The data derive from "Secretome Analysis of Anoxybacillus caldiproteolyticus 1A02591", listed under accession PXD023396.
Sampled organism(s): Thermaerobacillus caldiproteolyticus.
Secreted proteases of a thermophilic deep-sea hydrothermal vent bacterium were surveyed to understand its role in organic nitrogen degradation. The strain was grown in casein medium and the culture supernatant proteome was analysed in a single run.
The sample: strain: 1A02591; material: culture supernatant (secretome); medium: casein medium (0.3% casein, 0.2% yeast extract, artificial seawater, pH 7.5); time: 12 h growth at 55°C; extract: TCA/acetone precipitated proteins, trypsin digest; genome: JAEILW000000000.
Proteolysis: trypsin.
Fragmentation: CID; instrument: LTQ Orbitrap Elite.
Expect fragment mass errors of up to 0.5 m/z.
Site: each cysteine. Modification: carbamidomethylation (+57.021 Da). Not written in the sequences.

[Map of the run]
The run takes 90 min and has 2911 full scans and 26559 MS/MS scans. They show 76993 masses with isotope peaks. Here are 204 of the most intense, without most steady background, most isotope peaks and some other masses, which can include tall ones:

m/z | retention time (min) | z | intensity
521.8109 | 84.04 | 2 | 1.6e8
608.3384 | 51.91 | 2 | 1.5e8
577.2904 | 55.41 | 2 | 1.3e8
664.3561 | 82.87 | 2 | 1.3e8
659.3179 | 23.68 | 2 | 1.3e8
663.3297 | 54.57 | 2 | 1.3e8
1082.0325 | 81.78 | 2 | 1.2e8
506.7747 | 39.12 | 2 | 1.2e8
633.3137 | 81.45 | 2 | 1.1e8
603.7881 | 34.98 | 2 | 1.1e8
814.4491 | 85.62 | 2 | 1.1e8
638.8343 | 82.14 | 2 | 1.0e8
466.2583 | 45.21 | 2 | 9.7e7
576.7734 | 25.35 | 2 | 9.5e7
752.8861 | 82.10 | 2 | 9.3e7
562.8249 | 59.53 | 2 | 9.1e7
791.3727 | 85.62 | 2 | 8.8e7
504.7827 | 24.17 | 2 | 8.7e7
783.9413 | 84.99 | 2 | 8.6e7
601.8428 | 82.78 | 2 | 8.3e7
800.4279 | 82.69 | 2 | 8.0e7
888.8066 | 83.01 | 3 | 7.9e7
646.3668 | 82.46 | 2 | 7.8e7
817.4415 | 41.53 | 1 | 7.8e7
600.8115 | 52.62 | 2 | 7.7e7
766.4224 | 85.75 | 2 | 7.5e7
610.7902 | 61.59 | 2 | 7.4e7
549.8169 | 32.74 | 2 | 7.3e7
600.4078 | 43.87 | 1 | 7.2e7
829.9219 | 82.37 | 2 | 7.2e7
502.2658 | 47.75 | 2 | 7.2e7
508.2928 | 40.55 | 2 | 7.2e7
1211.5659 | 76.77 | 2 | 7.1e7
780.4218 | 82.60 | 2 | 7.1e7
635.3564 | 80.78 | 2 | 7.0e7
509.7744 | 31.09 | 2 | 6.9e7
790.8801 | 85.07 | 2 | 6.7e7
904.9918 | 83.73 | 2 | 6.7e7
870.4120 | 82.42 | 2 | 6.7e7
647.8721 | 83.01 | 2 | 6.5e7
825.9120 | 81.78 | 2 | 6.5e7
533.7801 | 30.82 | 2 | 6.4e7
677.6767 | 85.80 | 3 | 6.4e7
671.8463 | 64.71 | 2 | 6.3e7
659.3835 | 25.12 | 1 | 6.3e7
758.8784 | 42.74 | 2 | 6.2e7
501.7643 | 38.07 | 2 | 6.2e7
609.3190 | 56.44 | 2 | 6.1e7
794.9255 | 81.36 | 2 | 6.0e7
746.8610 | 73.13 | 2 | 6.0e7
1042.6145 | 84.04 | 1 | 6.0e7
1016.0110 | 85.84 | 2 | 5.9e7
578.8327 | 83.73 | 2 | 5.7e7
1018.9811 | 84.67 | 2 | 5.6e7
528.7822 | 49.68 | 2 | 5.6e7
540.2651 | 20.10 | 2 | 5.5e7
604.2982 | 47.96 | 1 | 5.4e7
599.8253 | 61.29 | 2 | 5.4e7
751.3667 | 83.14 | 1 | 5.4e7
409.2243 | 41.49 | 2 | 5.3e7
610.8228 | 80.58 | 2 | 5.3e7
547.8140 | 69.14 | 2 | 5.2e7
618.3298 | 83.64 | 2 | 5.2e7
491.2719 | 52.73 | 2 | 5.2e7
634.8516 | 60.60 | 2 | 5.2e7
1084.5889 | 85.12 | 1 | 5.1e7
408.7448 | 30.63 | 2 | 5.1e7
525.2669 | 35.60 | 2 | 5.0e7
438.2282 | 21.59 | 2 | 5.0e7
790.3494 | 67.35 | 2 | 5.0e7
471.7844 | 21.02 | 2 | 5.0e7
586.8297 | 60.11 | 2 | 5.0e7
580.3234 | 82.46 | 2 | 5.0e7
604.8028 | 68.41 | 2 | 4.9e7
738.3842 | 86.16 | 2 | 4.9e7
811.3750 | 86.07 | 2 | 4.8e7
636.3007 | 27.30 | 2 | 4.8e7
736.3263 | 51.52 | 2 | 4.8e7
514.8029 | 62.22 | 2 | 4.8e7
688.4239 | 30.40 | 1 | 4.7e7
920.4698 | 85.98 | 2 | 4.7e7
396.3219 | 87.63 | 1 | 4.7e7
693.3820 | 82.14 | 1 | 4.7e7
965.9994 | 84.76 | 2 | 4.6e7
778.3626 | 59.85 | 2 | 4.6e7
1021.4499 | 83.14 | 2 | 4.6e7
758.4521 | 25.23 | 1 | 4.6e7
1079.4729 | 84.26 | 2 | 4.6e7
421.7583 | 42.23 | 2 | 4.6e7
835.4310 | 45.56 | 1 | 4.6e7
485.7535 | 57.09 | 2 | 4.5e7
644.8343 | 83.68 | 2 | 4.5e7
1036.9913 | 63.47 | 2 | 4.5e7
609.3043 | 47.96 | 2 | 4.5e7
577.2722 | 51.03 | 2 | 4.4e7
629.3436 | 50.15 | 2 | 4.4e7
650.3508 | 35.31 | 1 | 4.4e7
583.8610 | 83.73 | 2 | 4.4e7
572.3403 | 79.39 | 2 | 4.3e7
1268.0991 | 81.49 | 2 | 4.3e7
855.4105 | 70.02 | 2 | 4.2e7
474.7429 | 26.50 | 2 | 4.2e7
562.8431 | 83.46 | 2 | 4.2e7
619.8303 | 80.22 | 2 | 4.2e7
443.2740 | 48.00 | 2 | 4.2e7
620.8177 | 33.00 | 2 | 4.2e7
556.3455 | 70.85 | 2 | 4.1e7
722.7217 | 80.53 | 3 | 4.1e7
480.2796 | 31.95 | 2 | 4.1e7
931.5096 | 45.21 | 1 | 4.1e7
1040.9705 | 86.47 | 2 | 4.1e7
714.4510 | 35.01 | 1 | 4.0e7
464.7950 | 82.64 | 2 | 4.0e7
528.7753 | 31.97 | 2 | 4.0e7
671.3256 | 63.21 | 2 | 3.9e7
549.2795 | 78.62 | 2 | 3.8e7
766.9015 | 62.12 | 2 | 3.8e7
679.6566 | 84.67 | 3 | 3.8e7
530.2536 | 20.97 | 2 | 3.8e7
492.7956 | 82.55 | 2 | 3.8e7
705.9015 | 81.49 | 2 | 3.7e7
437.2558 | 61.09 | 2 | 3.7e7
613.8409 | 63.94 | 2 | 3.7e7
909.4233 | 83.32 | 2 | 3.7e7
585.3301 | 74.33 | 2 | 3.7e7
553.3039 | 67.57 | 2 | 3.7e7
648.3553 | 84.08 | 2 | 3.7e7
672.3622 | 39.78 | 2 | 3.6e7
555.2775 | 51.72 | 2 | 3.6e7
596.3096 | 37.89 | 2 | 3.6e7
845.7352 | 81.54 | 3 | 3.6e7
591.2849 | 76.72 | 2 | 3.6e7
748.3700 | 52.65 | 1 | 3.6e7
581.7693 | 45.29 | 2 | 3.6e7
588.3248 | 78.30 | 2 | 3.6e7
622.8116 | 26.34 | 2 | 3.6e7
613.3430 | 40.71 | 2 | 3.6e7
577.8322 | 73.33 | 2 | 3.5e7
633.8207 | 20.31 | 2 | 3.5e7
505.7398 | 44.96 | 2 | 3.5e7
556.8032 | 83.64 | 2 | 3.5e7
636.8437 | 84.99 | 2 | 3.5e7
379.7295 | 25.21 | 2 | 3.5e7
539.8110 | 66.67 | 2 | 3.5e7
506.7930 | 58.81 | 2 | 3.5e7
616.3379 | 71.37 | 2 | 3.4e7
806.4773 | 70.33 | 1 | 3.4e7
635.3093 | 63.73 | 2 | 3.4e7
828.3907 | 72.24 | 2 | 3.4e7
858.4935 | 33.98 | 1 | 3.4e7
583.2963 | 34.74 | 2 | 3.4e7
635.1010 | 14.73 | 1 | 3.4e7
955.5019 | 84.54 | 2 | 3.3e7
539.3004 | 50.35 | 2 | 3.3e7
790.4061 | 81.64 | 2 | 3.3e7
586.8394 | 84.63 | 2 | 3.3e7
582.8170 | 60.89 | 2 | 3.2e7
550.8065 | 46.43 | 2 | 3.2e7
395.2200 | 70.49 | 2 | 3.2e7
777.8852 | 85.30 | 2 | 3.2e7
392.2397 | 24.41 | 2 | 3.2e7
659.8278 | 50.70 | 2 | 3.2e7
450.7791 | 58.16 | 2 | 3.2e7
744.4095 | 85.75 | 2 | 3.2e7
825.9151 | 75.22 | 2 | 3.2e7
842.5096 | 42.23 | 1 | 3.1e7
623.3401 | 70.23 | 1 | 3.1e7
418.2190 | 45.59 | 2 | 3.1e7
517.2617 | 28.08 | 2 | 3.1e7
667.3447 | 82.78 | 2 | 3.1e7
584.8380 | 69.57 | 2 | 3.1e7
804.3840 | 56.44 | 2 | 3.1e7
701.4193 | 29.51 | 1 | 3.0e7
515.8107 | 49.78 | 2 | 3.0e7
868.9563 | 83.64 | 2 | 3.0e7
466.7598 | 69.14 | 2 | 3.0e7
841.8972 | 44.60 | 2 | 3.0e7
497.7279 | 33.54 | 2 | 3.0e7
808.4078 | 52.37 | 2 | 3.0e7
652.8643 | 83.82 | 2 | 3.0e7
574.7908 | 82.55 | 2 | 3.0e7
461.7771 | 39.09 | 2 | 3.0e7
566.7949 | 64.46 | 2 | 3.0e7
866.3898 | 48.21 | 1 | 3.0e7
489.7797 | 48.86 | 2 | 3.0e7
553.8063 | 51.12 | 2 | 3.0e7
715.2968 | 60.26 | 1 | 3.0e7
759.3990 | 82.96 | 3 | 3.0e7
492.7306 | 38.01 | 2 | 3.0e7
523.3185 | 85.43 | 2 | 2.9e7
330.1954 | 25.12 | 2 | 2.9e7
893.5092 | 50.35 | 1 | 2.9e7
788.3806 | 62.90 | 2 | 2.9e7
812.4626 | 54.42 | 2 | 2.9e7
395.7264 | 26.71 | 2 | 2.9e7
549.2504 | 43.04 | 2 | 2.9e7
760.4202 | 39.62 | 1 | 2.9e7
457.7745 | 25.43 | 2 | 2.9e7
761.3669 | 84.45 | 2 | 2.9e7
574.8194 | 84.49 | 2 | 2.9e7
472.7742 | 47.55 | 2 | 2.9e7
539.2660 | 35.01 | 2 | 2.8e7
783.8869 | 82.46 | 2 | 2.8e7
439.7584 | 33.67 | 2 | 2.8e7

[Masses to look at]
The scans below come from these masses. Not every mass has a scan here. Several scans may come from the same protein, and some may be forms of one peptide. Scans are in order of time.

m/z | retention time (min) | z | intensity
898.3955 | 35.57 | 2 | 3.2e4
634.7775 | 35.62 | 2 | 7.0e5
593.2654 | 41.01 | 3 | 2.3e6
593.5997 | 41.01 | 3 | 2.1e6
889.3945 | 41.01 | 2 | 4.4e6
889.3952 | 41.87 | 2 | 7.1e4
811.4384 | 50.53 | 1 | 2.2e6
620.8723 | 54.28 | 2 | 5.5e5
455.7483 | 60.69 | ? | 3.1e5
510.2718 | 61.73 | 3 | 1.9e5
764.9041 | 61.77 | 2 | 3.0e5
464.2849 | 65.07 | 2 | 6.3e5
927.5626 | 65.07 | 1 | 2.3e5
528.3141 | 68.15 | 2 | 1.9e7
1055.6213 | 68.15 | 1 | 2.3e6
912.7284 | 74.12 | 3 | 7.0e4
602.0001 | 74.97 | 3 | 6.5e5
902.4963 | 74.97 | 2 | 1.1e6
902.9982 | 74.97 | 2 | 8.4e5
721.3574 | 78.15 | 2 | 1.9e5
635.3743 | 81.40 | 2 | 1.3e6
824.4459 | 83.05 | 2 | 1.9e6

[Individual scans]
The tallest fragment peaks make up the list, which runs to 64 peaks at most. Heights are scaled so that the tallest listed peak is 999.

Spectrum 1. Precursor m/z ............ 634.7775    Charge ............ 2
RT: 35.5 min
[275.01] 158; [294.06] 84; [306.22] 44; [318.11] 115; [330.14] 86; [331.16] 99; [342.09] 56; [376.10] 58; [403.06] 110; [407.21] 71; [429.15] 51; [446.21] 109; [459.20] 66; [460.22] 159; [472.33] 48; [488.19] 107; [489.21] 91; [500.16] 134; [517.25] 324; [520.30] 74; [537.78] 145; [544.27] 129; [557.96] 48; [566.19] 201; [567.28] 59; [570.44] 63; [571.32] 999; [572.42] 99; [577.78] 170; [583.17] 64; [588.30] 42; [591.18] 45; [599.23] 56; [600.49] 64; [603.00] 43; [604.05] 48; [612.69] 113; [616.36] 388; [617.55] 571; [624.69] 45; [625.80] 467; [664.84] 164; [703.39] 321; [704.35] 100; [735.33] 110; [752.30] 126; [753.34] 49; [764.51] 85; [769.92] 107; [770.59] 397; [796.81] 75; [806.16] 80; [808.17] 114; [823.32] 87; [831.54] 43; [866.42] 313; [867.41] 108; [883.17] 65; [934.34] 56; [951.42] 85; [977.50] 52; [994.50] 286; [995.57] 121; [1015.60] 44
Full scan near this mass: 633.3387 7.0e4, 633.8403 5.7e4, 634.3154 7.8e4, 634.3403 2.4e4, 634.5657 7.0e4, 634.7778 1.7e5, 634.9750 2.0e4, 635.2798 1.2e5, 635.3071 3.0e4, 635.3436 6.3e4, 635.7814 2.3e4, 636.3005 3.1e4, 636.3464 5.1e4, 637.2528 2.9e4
Top hit: NCQYWAQGNK
How sure: high
Fragment ions: 275.01 b2, 318.11 y3, 403.06 b3, 429.15 y4-NH3, 446.21 y4, 517.25 y5, 566.19 b4, 567.28 b4 M+1, 577.78 y9 2+, 625.80 precursor-H2O 2+, 703.39 y6, 704.35 y6 M+1, 735.33 b5-NH3, 752.30 b5, 753.34 b5 M+1, 823.32 b6, 866.42 y7, 867.41 y7 M+1, 934.34 b7-NH3, 951.42 b7, 977.50 y8-NH3, 994.50 y8, 995.57 y8 M+1

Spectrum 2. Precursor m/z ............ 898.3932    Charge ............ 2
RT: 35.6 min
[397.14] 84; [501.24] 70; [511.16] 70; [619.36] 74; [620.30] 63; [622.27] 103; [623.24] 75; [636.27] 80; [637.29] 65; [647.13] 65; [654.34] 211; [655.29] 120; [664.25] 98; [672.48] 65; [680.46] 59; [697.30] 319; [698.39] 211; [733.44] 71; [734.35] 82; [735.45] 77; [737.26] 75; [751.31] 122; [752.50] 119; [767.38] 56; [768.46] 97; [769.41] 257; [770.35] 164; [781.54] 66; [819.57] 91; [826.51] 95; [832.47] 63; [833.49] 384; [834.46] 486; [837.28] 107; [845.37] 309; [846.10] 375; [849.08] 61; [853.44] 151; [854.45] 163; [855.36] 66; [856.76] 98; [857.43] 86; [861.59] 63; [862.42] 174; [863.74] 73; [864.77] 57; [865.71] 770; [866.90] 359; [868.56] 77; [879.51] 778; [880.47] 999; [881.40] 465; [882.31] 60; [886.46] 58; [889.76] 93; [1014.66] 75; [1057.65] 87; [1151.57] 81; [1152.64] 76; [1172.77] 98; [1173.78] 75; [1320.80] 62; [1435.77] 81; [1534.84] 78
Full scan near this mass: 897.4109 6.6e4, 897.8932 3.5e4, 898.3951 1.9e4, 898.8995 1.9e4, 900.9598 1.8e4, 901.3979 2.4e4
Top hit: SAVANAEHNYDM(ox)DVNK with an M+2 precursor
How sure: very low
Could also be: SAVAN(deam)AEHNYDM(ox)DVNK with an M+1 precursor [very low]
Fragment ions for the first candidate: 622.27 y5, 733.44 y12 2+, 737.26 y6, 1057.65 b10, 1151.57 y9

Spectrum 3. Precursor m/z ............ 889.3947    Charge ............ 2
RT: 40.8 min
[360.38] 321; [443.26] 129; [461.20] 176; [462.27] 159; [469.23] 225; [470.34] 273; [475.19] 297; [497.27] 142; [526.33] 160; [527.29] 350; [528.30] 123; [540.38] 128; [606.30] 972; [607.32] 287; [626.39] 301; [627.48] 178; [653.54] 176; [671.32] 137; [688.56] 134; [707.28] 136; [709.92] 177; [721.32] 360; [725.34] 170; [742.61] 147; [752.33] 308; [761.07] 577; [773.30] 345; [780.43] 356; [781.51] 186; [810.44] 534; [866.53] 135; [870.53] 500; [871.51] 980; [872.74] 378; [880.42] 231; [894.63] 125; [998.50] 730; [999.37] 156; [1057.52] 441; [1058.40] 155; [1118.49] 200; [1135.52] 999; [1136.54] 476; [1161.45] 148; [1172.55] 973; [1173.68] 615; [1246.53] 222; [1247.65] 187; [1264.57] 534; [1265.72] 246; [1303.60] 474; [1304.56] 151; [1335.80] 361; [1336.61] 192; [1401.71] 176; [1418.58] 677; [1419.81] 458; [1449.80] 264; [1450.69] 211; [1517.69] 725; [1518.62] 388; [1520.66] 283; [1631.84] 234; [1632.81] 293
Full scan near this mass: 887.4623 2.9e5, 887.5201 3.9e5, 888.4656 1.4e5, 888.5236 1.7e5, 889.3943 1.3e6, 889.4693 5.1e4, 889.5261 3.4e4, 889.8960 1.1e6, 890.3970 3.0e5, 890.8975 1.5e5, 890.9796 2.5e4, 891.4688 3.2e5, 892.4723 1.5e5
Top hit: SAVANAEHNYDMDVNK
How sure: high
Fragment ions: 360.38 y3, 443.26 b5, 475.19 y4, 497.27 b6-NH3, 606.30 y5, 607.32 y5 M+1, 626.39 b7-NH3, 709.92 b13 2+, 721.32 y6, 725.34 y12 2+, 761.07 y13 2+, 780.43 b8, 781.51 b8 M+1, 810.44 y14 2+, 880.42 precursor-H2O 2+, 998.50 y8, 999.37 y8 M+1, 1057.52 b10, 1058.40 b10 M+1, 1118.49 y9-NH3, 1135.52 y9, 1136.54 y9 M+1, 1172.55 b11, 1173.68 b11 M+1, 1246.53 y10-H2O, 1247.65 y10-H2O M+1, 1264.57 y10, 1265.72 y10 M+1, 1303.60 b12, 1304.56 b12 M+1, 1335.80 y11, 1336.61 y11 M+1, 1418.58 b13, 1449.80 y12, 1450.69 y12 M+1, 1517.69 b14, 1518.62 b14 M+1, 1520.66 y13, 1631.84 b15, 1632.81 b15 M+1

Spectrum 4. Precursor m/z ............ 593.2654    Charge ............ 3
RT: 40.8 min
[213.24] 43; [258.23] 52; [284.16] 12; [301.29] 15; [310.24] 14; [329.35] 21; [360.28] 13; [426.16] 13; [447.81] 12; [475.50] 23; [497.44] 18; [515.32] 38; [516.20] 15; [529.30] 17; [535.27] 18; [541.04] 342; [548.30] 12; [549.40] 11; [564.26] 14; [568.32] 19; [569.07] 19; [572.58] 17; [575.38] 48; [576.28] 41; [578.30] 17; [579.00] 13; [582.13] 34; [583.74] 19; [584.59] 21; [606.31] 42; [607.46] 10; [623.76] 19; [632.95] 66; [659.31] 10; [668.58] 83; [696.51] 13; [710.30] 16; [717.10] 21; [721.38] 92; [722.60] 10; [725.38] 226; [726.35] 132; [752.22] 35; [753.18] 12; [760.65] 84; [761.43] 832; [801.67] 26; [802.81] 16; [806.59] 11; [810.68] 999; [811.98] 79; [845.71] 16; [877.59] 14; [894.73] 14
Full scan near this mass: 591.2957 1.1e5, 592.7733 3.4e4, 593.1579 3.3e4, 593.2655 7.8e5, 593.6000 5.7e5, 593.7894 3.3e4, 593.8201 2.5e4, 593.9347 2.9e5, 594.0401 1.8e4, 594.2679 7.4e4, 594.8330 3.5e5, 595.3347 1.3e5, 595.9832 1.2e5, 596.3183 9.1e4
Same neutral mass as scan 3, in a different charge state and at about the same time. Recurring here: scan 3's y4, y5, y6, y12 2+, y13 2+ and y14 2+.
Top hit: SAVANAEHNYDMDVNK
How sure: high
Fragment ions: 258.23 b3, 329.35 b4, 475.50 y4, 541.04 y14 3+, 606.31 y5, 607.46 y5 M+1, 632.95 y10 2+, 668.58 y11 2+, 721.38 y6, 725.38 y12 2+, 760.65 y13 2+, 801.67 y14-H2O 2+, 810.68 y14 2+

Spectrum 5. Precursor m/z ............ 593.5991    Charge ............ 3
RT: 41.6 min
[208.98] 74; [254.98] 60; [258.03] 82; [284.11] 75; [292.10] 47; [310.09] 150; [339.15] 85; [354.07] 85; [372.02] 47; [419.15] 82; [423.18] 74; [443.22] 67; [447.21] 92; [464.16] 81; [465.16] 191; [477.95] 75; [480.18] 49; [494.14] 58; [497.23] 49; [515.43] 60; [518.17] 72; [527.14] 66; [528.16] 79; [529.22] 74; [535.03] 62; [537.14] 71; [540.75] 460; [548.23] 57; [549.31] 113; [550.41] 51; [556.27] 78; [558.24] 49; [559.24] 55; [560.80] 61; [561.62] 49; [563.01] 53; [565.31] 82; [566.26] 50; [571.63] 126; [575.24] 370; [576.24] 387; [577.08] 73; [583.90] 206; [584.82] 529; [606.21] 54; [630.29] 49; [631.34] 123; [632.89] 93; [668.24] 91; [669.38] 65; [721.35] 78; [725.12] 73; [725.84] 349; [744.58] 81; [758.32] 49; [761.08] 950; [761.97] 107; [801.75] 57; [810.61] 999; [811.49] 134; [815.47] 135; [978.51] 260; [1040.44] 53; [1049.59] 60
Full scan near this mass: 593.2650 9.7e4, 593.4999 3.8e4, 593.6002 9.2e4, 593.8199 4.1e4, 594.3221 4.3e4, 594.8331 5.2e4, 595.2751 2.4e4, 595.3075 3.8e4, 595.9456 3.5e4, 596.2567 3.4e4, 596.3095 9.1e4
Top hit: SAVANAEHNYDMDVNK with an M+1 precursor
How sure: high
Fragment ions: 258.03 b3, 443.22 b5, 497.23 b6-NH3, 540.75 y14 3+, 606.21 y5, 632.89 y10 2+, 668.24 y11 2+, 721.35 y6, 761.08 y13 2+, 810.61 y14 2+

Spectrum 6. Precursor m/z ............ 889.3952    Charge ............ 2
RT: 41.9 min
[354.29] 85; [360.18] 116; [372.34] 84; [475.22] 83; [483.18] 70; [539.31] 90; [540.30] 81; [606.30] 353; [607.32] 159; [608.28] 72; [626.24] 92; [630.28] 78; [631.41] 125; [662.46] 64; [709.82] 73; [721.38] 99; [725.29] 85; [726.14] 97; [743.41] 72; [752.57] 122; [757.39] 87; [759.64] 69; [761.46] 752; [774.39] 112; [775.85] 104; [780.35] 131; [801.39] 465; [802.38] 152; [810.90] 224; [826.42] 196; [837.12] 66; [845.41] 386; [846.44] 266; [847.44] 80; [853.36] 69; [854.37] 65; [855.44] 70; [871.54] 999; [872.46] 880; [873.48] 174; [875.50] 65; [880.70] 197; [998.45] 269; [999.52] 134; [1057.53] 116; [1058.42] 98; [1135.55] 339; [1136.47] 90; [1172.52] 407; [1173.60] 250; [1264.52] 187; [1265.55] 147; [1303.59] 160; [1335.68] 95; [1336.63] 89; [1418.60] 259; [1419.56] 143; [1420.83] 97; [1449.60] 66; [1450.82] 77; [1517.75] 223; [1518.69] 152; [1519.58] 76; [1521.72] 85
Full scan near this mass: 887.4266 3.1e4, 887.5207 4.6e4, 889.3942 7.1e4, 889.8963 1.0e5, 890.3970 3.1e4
The same precursor as scan 3. Recurring here: scan 3's y5, y6, y8, y9, y10, y11, y12 and y12 2+.
Top hit: SAVANAEHNYDMDVNK
How sure: high
Fragment ions: 360.18 y3, 475.22 y4, 606.30 y5, 607.32 y5 M+1, 626.24 b7-NH3, 709.82 b13 2+, 721.38 y6, 725.29 y12 2+, 780.35 b8, 801.39 y14-H2O 2+, 837.12 y15-H2O 2+, 880.70 precursor-H2O 2+, 998.45 y8, 999.52 y8 M+1, 1057.53 b10, 1058.42 b10 M+1, 1135.55 y9, 1136.47 y9 M+1, 1172.52 b11, 1173.60 b11 M+1, 1264.52 y10, 1265.55 y10 M+1, 1303.59 b12, 1335.68 y11, 1336.63 y11 M+1, 1418.60 b13, 1419.56 b13 M+1, 1449.60 y12, 1517.75 b14, 1518.69 b14 M+1

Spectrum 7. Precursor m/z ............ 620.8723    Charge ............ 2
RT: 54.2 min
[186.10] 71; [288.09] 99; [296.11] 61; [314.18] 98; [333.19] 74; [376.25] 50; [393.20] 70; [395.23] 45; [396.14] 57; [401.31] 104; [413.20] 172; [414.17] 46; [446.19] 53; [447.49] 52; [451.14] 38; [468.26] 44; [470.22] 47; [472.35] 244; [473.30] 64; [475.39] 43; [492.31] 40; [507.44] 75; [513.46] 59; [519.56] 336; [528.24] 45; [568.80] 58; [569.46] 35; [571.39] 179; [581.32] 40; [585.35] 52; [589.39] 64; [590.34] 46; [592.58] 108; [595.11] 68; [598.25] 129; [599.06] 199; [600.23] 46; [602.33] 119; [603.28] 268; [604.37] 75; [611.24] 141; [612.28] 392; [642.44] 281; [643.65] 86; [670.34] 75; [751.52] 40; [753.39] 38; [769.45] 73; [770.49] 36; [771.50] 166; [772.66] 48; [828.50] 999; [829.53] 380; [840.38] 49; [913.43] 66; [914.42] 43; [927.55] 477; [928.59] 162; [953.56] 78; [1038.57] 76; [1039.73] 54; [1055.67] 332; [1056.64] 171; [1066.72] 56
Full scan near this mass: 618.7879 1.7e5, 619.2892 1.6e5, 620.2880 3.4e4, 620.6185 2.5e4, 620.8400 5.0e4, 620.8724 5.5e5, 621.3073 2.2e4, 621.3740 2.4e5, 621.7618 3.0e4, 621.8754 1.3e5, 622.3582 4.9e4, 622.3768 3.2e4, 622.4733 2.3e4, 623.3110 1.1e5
Top hit: GKQVGEAVAILR
How sure: high
Fragment ions: 186.10 b2, 288.09 y2, 296.11 b3-H2O, 314.18 b3, 395.23 b4-H2O, 396.14 b4-NH3, 401.31 y3, 413.20 b4, 414.17 b4 M+1, 470.22 b5, 472.35 y4, 473.30 y4 M+1, 519.56 y10-H2O 2+, 571.39 y5, 581.32 b6-H2O, 592.58 y11 2+, 612.28 precursor-H2O 2+, 642.44 y6, 670.34 b7, 753.39 y7-H2O, 769.45 b8, 770.49 b8 M+1, 771.50 y7, 772.66 y7 M+1, 828.50 y8, 829.53 y8 M+1, 840.38 b9, 927.55 y9, 928.59 y9 M+1, 953.56 b10, 1055.67 y10, 1056.64 y10 M+1, 1066.72 b11

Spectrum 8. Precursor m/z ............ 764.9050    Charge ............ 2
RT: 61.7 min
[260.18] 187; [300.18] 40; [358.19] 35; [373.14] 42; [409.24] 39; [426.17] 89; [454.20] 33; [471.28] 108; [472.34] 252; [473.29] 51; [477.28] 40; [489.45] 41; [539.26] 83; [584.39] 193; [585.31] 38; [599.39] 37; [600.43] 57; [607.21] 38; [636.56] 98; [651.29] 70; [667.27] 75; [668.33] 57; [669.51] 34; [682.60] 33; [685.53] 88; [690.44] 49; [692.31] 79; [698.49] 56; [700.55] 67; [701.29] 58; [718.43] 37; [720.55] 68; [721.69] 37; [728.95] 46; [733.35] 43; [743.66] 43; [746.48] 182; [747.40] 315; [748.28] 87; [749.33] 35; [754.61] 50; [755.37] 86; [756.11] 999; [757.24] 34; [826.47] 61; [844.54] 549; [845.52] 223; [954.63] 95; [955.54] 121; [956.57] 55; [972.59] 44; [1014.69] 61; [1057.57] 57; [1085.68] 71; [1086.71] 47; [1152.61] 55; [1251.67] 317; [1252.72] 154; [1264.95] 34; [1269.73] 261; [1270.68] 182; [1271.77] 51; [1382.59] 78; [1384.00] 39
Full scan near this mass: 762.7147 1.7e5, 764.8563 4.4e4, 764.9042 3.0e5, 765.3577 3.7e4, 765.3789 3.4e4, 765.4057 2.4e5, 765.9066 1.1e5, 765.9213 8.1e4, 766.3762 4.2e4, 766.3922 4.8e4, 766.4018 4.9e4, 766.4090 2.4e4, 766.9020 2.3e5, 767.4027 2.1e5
Top hit: EQGELQPFKPDIK
How sure: high
Fragment ions: 260.18 y2, 358.19 y3-NH3, 426.17 b4-H2O, 472.34 y4, 473.29 y4 M+1, 539.26 b5-H2O, 600.43 y5, 636.56 y11 2+, 667.27 b6-H2O, 685.53 b6, 700.55 y12 2+, 747.40 y6, 748.28 y6 M+1, 756.11 precursor-H2O 2+, 826.47 y7-H2O, 844.54 y7, 845.52 y7 M+1, 954.63 y8-H2O, 955.54 y8-NH3, 956.57 y8-NH3 M+1, 972.59 y8, 1057.57 b9, 1085.68 y9, 1086.71 y9 M+1, 1251.67 b11-H2O, 1269.73 b11, 1270.68 b11 M+1

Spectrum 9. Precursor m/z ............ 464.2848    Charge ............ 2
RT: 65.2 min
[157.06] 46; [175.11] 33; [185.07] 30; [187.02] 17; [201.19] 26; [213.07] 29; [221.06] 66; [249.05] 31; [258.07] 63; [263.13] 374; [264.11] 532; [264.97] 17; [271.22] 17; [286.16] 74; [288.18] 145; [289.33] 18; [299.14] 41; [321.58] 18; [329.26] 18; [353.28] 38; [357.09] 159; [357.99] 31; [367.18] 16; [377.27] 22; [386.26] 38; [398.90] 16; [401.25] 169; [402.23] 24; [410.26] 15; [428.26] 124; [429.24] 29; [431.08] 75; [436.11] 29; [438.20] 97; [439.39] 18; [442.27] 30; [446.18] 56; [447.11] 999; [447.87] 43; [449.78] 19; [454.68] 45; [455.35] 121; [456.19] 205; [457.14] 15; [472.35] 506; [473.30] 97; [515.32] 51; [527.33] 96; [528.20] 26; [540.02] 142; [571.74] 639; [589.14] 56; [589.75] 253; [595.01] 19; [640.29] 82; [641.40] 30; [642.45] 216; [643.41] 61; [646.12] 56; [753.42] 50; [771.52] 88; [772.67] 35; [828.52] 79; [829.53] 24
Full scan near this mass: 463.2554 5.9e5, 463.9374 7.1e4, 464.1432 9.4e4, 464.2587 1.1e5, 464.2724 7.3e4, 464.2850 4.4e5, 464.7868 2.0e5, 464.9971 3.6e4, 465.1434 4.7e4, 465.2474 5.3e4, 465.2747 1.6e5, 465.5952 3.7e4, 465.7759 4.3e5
Compared with scan 7, the neutral mass is about 313.17 Da lighter. Shared peaks include that scan's y2, y3, y4, y6, y7 and y8. Moved by the same mass: that scan's b7 to 357.09 (b4 here), b8 to 456.19 (b5 here), b9 to 527.33 (b6 here), b10 to 640.29 (b7 here).
Top hit: VGEAVAILR
How sure: high
Fragment ions: 175.11 y1, 258.07 a3, 286.16 b3, 288.18 y2, 357.09 b4, 357.99 b4 M+1, 386.26 y7 2+, 401.25 y3, 402.23 y3 M+1, 428.26 a5, 438.20 b5-H2O, 439.39 b5-H2O M+1, 456.19 b5, 457.14 b5 M+1, 472.35 y4, 473.30 y4 M+1, 527.33 b6, 528.20 b6 M+1, 640.29 b7, 641.40 b7 M+1, 642.45 y6, 643.41 y6 M+1, 771.52 y7, 772.67 y7 M+1, 828.52 y8, 829.53 y8 M+1

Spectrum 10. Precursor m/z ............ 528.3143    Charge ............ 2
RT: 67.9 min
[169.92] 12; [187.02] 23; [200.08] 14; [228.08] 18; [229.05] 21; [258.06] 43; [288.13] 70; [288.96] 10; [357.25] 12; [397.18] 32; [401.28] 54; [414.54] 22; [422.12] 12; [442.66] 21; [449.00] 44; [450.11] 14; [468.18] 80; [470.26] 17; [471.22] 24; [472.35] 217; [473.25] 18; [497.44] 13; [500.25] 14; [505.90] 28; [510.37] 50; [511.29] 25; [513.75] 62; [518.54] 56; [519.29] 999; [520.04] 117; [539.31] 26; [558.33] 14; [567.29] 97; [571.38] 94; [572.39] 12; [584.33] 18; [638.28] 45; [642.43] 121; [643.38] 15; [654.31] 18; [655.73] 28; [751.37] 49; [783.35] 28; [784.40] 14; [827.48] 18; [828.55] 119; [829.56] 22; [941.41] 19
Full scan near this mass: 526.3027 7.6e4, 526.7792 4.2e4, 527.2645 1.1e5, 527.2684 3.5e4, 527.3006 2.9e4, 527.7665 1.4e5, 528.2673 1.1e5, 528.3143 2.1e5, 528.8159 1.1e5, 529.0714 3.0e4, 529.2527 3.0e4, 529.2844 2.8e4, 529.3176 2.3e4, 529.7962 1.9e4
Against scan 9, the neutral mass is about 128.06 Da heavier. Shared peaks include scan 9's y2, y3, y4, y6 and y8. Moved by the same mass: that scan's b5 to 584.33 (b6 here).
Top hit: QVGEAVAILR
How sure: high
Fragment ions: 288.13 y2, 397.18 b4-NH3, 401.28 y3, 468.18 b5-NH3, 472.35 y4, 473.25 y4 M+1, 519.29 precursor-H2O 2+, 567.29 b6-NH3, 571.38 y5, 572.39 y5 M+1, 584.33 b6, 638.28 b7-NH3, 642.43 y6, 643.38 y6 M+1, 751.37 b8-NH3, 828.55 y8, 829.56 y8 M+1

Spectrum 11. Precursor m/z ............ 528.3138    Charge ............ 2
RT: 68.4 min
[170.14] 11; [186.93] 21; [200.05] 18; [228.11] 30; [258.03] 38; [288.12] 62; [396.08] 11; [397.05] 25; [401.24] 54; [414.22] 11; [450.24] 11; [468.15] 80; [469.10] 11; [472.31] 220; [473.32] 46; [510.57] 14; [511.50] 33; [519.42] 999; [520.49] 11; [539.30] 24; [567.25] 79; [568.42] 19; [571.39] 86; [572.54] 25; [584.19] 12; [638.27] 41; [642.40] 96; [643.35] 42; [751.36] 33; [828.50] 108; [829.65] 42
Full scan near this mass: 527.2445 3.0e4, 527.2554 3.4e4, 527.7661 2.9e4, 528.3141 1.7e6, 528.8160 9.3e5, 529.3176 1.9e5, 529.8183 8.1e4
The same precursor as scan 10 and at about the same time. Shared peaks include that scan's y2, y3, y4, y5, y6 and y8.
Top hit: QVGEAVAILR
How sure: high
Fragment ions: 228.11 b2, 288.12 y2, 397.05 b4-NH3, 401.24 y3, 414.22 b4, 468.15 b5-NH3, 469.10 b5-NH3 M+1, 472.31 y4, 473.32 y4 M+1, 519.42 precursor-H2O 2+, 567.25 b6-NH3, 568.42 b6-NH3 M+1, 571.39 y5, 572.54 y5 M+1, 638.27 b7-NH3, 642.40 y6, 643.35 y6 M+1, 751.36 b8-NH3, 828.50 y8, 829.65 y8 M+1

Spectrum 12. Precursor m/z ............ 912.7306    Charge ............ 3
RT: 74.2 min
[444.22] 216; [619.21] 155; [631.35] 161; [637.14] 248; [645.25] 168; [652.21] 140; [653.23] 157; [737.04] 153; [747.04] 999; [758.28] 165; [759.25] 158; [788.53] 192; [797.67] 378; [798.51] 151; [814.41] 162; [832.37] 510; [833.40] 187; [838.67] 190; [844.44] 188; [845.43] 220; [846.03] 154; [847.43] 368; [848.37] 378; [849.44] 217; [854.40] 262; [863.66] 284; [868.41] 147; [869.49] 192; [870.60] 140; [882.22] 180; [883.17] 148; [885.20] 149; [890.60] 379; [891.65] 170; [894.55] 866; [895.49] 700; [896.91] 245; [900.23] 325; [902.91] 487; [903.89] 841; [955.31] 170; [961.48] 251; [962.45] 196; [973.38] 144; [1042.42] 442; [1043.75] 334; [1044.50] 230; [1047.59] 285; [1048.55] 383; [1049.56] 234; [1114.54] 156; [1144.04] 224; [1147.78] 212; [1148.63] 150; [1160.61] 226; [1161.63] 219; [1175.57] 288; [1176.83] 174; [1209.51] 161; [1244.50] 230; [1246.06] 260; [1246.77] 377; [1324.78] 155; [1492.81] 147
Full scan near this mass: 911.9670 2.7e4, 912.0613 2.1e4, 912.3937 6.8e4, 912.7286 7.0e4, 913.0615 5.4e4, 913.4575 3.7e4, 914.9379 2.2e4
Top hit: CSAESIYVVSHVGTMASDSTETDCK with an M+2 precursor
How sure: medium
Fragment ions: 652.21 y5, 737.04 b14-H2O 2+, 863.66 y16 2+, 890.60 b17 2+, 955.31 y8, 1042.42 y9, 1043.75 y19 2+, 1144.04 y21 2+, 1244.50 y11

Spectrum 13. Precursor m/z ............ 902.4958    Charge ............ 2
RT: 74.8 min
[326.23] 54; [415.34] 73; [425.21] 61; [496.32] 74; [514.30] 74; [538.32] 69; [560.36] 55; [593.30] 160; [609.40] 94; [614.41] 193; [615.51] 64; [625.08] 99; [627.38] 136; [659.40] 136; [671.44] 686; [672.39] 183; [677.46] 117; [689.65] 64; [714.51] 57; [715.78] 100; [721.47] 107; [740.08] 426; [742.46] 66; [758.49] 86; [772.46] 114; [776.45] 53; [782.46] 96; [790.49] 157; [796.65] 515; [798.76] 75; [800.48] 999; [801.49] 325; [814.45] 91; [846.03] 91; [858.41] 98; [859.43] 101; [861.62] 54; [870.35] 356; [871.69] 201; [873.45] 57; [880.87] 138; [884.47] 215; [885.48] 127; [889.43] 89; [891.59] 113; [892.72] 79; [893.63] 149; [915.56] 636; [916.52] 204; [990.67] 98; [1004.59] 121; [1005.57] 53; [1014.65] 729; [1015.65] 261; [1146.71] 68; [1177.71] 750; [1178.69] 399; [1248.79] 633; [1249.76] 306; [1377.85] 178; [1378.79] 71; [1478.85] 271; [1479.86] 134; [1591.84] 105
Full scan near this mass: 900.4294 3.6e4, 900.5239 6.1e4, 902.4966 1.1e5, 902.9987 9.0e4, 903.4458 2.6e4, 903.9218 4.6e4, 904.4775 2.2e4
Top hit: LVITEAYVDEGPTLKR
How sure: high
Fragment ions: 326.23 b3, 538.32 b5-H2O, 609.40 b6-H2O, 614.41 y5, 615.51 y5 M+1, 625.08 y11 2+, 627.38 b6, 671.44 y6, 672.39 y6 M+1, 689.65 y12 2+, 740.08 y13 2+, 772.46 b7-H2O, 782.46 y7-H2O, 790.49 b7, 796.65 y14 2+, 800.48 y7, 801.49 y7 M+1, 846.03 y15 2+, 861.62 a8, 889.43 b8, 893.63 precursor-H2O 2+, 915.56 y8, 916.52 y8 M+1, 1004.59 b9, 1005.57 b9 M+1, 1014.65 y9, 1015.65 y9 M+1, 1177.71 y10, 1178.69 y10 M+1, 1248.79 y11, 1249.76 y11 M+1, 1377.85 y12, 1378.79 y12 M+1, 1478.85 y13, 1479.86 y13 M+1, 1591.84 y14

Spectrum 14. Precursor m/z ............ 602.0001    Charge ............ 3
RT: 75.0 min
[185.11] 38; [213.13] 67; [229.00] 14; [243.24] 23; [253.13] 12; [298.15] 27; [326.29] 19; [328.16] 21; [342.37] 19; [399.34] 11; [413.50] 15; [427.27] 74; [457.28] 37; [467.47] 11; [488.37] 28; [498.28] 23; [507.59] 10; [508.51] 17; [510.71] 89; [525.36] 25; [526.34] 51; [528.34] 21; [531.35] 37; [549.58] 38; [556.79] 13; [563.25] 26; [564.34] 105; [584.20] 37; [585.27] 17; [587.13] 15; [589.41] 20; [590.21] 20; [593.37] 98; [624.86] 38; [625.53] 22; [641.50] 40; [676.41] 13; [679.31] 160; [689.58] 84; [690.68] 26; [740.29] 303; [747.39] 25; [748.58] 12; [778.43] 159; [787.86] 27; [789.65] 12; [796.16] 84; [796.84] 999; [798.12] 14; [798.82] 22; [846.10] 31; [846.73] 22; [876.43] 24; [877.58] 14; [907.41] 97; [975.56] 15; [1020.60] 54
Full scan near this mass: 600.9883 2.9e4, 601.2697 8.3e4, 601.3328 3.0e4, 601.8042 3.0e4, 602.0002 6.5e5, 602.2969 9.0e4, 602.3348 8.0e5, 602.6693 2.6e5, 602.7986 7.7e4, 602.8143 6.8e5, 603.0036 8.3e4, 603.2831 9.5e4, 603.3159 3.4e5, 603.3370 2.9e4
Same neutral mass as scan 13, in a different charge state and at about the same time. The peaks in common include that scan's y11 2+, y12 2+, y13 2+, y14 2+ and y15 2+.
Top hit: LVITEAYVDEGPTLKR
How sure: fairly high
Fragment ions: 185.11 a2, 213.13 b2, 427.27 b4, 564.34 y15 3+, 624.86 y11 2+, 689.58 y12 2+, 740.29 y13 2+, 796.84 y14 2+, 846.10 y15 2+

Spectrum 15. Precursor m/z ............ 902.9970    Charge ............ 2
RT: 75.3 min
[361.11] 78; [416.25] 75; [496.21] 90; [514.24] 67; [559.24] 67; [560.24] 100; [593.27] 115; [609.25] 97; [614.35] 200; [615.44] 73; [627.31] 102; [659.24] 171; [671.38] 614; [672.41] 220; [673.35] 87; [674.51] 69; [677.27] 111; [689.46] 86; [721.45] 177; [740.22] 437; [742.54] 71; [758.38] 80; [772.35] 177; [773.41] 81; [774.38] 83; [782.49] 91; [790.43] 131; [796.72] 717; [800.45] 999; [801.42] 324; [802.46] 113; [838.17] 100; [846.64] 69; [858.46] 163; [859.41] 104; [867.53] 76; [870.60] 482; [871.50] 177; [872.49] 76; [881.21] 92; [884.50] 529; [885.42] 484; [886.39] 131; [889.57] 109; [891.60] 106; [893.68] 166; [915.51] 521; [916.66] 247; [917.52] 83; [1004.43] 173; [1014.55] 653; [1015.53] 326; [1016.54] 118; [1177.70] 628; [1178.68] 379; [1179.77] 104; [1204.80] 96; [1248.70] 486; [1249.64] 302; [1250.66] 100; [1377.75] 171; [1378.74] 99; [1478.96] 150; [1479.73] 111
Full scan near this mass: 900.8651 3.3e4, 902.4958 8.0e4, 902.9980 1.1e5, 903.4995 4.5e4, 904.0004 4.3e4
Top hit: LVITEAYVDEGPTLKR with an M+1 precursor
How sure: high
Fragment ions: 416.25 y3, 614.35 y5, 615.44 y5 M+1, 627.31 b6, 671.38 y6, 672.41 y6 M+1, 689.46 y12 2+, 740.22 y13 2+, 772.35 b7-H2O, 773.41 b7-H2O M+1, 782.49 y7-H2O, 790.43 b7, 796.72 y14 2+, 800.45 y7, 801.42 y7 M+1, 889.57 b8, 893.68 precursor-H2O 2+, 915.51 y8, 916.66 y8 M+1, 1004.43 b9, 1014.55 y9, 1015.53 y9 M+1, 1177.70 y10, 1178.68 y10 M+1, 1248.70 y11, 1249.64 y11 M+1, 1377.75 y12, 1378.74 y12 M+1

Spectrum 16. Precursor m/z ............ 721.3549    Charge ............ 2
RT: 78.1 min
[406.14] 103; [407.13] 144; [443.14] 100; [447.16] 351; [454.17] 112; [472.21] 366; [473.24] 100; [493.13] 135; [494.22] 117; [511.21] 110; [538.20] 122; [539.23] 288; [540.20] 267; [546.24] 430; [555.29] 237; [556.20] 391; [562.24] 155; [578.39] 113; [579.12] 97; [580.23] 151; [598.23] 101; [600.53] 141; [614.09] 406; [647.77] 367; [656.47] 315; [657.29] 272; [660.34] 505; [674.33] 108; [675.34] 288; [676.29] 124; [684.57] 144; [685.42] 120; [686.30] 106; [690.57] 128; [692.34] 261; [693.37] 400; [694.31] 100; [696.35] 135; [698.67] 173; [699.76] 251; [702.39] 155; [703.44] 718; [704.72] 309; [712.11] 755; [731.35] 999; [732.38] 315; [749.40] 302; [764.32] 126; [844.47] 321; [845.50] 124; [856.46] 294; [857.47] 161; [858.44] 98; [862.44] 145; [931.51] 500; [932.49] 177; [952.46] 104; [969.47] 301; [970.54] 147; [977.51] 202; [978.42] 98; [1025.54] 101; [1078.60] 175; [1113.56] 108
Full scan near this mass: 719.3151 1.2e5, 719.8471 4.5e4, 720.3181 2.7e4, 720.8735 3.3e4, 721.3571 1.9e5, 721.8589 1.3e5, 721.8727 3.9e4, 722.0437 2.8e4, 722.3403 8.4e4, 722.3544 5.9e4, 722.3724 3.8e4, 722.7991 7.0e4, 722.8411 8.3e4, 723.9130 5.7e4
Top hit: EYAFSIANVNASR
How sure: high
Fragment ions: 447.16 y4, 493.13 b4-H2O, 511.21 b4, 546.24 y5, 580.23 b5-H2O, 598.23 b5, 660.34 y6, 712.11 precursor-H2O 2+, 731.35 y7, 732.38 y7 M+1, 764.32 b7-H2O, 844.47 y8, 845.50 y8 M+1, 931.51 y9, 932.49 y9 M+1, 977.51 b9-H2O, 1078.60 y10

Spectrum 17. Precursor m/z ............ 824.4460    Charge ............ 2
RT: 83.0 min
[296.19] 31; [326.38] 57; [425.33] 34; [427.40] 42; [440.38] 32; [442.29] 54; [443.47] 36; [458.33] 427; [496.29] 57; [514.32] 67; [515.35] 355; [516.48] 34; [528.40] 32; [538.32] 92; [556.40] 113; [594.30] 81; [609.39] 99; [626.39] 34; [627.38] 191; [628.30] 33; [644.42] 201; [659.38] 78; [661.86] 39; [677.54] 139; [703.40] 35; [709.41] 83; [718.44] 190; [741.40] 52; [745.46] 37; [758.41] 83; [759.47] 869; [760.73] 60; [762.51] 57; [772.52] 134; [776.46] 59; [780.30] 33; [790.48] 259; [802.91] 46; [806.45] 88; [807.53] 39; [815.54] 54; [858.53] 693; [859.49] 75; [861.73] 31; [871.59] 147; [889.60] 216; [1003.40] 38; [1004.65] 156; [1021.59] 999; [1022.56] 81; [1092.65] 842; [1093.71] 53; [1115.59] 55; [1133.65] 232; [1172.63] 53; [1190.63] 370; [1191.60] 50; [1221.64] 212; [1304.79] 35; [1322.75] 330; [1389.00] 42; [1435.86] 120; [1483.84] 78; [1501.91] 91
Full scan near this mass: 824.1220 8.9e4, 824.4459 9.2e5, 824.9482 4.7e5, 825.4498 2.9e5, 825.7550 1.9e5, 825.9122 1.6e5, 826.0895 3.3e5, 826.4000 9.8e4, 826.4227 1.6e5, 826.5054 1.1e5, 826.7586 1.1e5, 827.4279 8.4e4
Against scan 13, the neutral mass is about 156.10 Da lighter. Shared peaks include scan 13's b3, b7, b8 and b9. Moved by the same mass: that scan's y5 to 458.33 (y4 here), y6 to 515.35 (y5 here), y7 to 644.42 (y6 here), y8 to 759.47 (y7 here), y9 to 858.53 (y8 here).
Top hit: LVITEAYVDEGPTLK
How sure: high
Fragment ions: 326.38 b3, 427.40 b4, 440.38 y4-H2O, 458.33 y4, 515.35 y5, 516.48 y5 M+1, 528.40 a5, 538.32 b5-H2O, 556.40 b5, 609.39 b6-H2O, 626.39 y6-H2O, 627.38 b6 or y6-NH3, 644.42 y6, 661.86 y12 2+, 709.41 y13-H2O 2+, 718.44 y13 2+, 741.40 y7-H2O, 759.47 y7, 762.51 a7, 772.52 b7-H2O, 790.48 b7, 815.54 precursor-H2O 2+, 858.53 y8, 859.49 y8 M+1, 871.59 b8-H2O, 889.60 b8, 1004.65 b9, 1021.59 y9, 1022.56 y9 M+1, 1092.65 y10, 1093.71 y10 M+1, 1115.59 b10-H2O, 1133.65 b10, 1172.63 b11-H2O, 1190.63 b11, 1191.60 b11 M+1, 1221.64 y11, 1304.79 y12-H2O, 1322.75 y12, 1435.86 y13, 1483.84 b14-H2O, 1501.91 b14

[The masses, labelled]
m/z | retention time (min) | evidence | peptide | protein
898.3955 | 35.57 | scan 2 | SAVANAEHNYDM(ox)DVNK with an M+2 precursor (only a guess) | rplV, if the peptide is right
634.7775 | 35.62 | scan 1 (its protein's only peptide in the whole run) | NCQYWAQGNK | DUF1540 domain-containing protein (A0A7V9Z4H7) (rests on one peptide)
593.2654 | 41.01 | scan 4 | SAVANAEHNYDMDVNK | rplV
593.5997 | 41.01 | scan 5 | SAVANAEHNYDMDVNK with an M+1 precursor | rplV
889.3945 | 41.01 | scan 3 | SAVANAEHNYDMDVNK | rplV
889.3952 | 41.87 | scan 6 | SAVANAEHNYDMDVNK | rplV
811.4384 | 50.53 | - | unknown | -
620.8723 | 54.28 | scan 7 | GKQVGEAVAILR | rplV
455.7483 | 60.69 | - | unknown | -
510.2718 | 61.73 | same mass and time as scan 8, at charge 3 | EQGELQPFKPDIK | NADH dehydrogenase (A0A7V9Z7R8)
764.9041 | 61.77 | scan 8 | EQGELQPFKPDIK | NADH dehydrogenase (A0A7V9Z7R8)
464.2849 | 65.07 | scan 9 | VGEAVAILR | rplV
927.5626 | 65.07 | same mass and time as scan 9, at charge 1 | VGEAVAILR | rplV
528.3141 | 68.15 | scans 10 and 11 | QVGEAVAILR | rplV
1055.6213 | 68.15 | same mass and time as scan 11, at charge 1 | QVGEAVAILR | rplV
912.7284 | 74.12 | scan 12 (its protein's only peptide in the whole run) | CSAESIYVVSHVGTMASDSTETDCK with an M+2 precursor (uncertain) | DUF1540 domain-containing protein (A0A7V9Z4H7), if the peptide is right (rests on one peptide)
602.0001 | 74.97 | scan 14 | LVITEAYVDEGPTLKR | rplV
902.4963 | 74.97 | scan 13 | LVITEAYVDEGPTLKR | rplV
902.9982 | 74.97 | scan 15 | LVITEAYVDEGPTLKR with an M+1 precursor | rplV
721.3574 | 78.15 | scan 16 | EYAFSIANVNASR | NADH dehydrogenase (A0A7V9Z7R8)
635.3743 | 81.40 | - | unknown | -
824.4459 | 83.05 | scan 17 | LVITEAYVDEGPTLK | rplV

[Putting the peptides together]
- Scans 3, 4, 5, 6, 7, 9, 10, 11, 13, 14, 15 and 17: 6 peptides of Large ribosomal subunit protein uL22 (rplV, A0A7W0C041, Thermaerobacillus caldiproteolyticus). These scans cover residues 26-37 and 53-84 of its 113 residues. Scan 2 may belong here too.
- Scans 8 and 16: 2 peptides of NADH dehydrogenase (HNR31_002407, A0A7V9Z7R8, Thermaerobacillus caldiproteolyticus). These scans cover residues 121-133 and 337-349 of its 404 residues.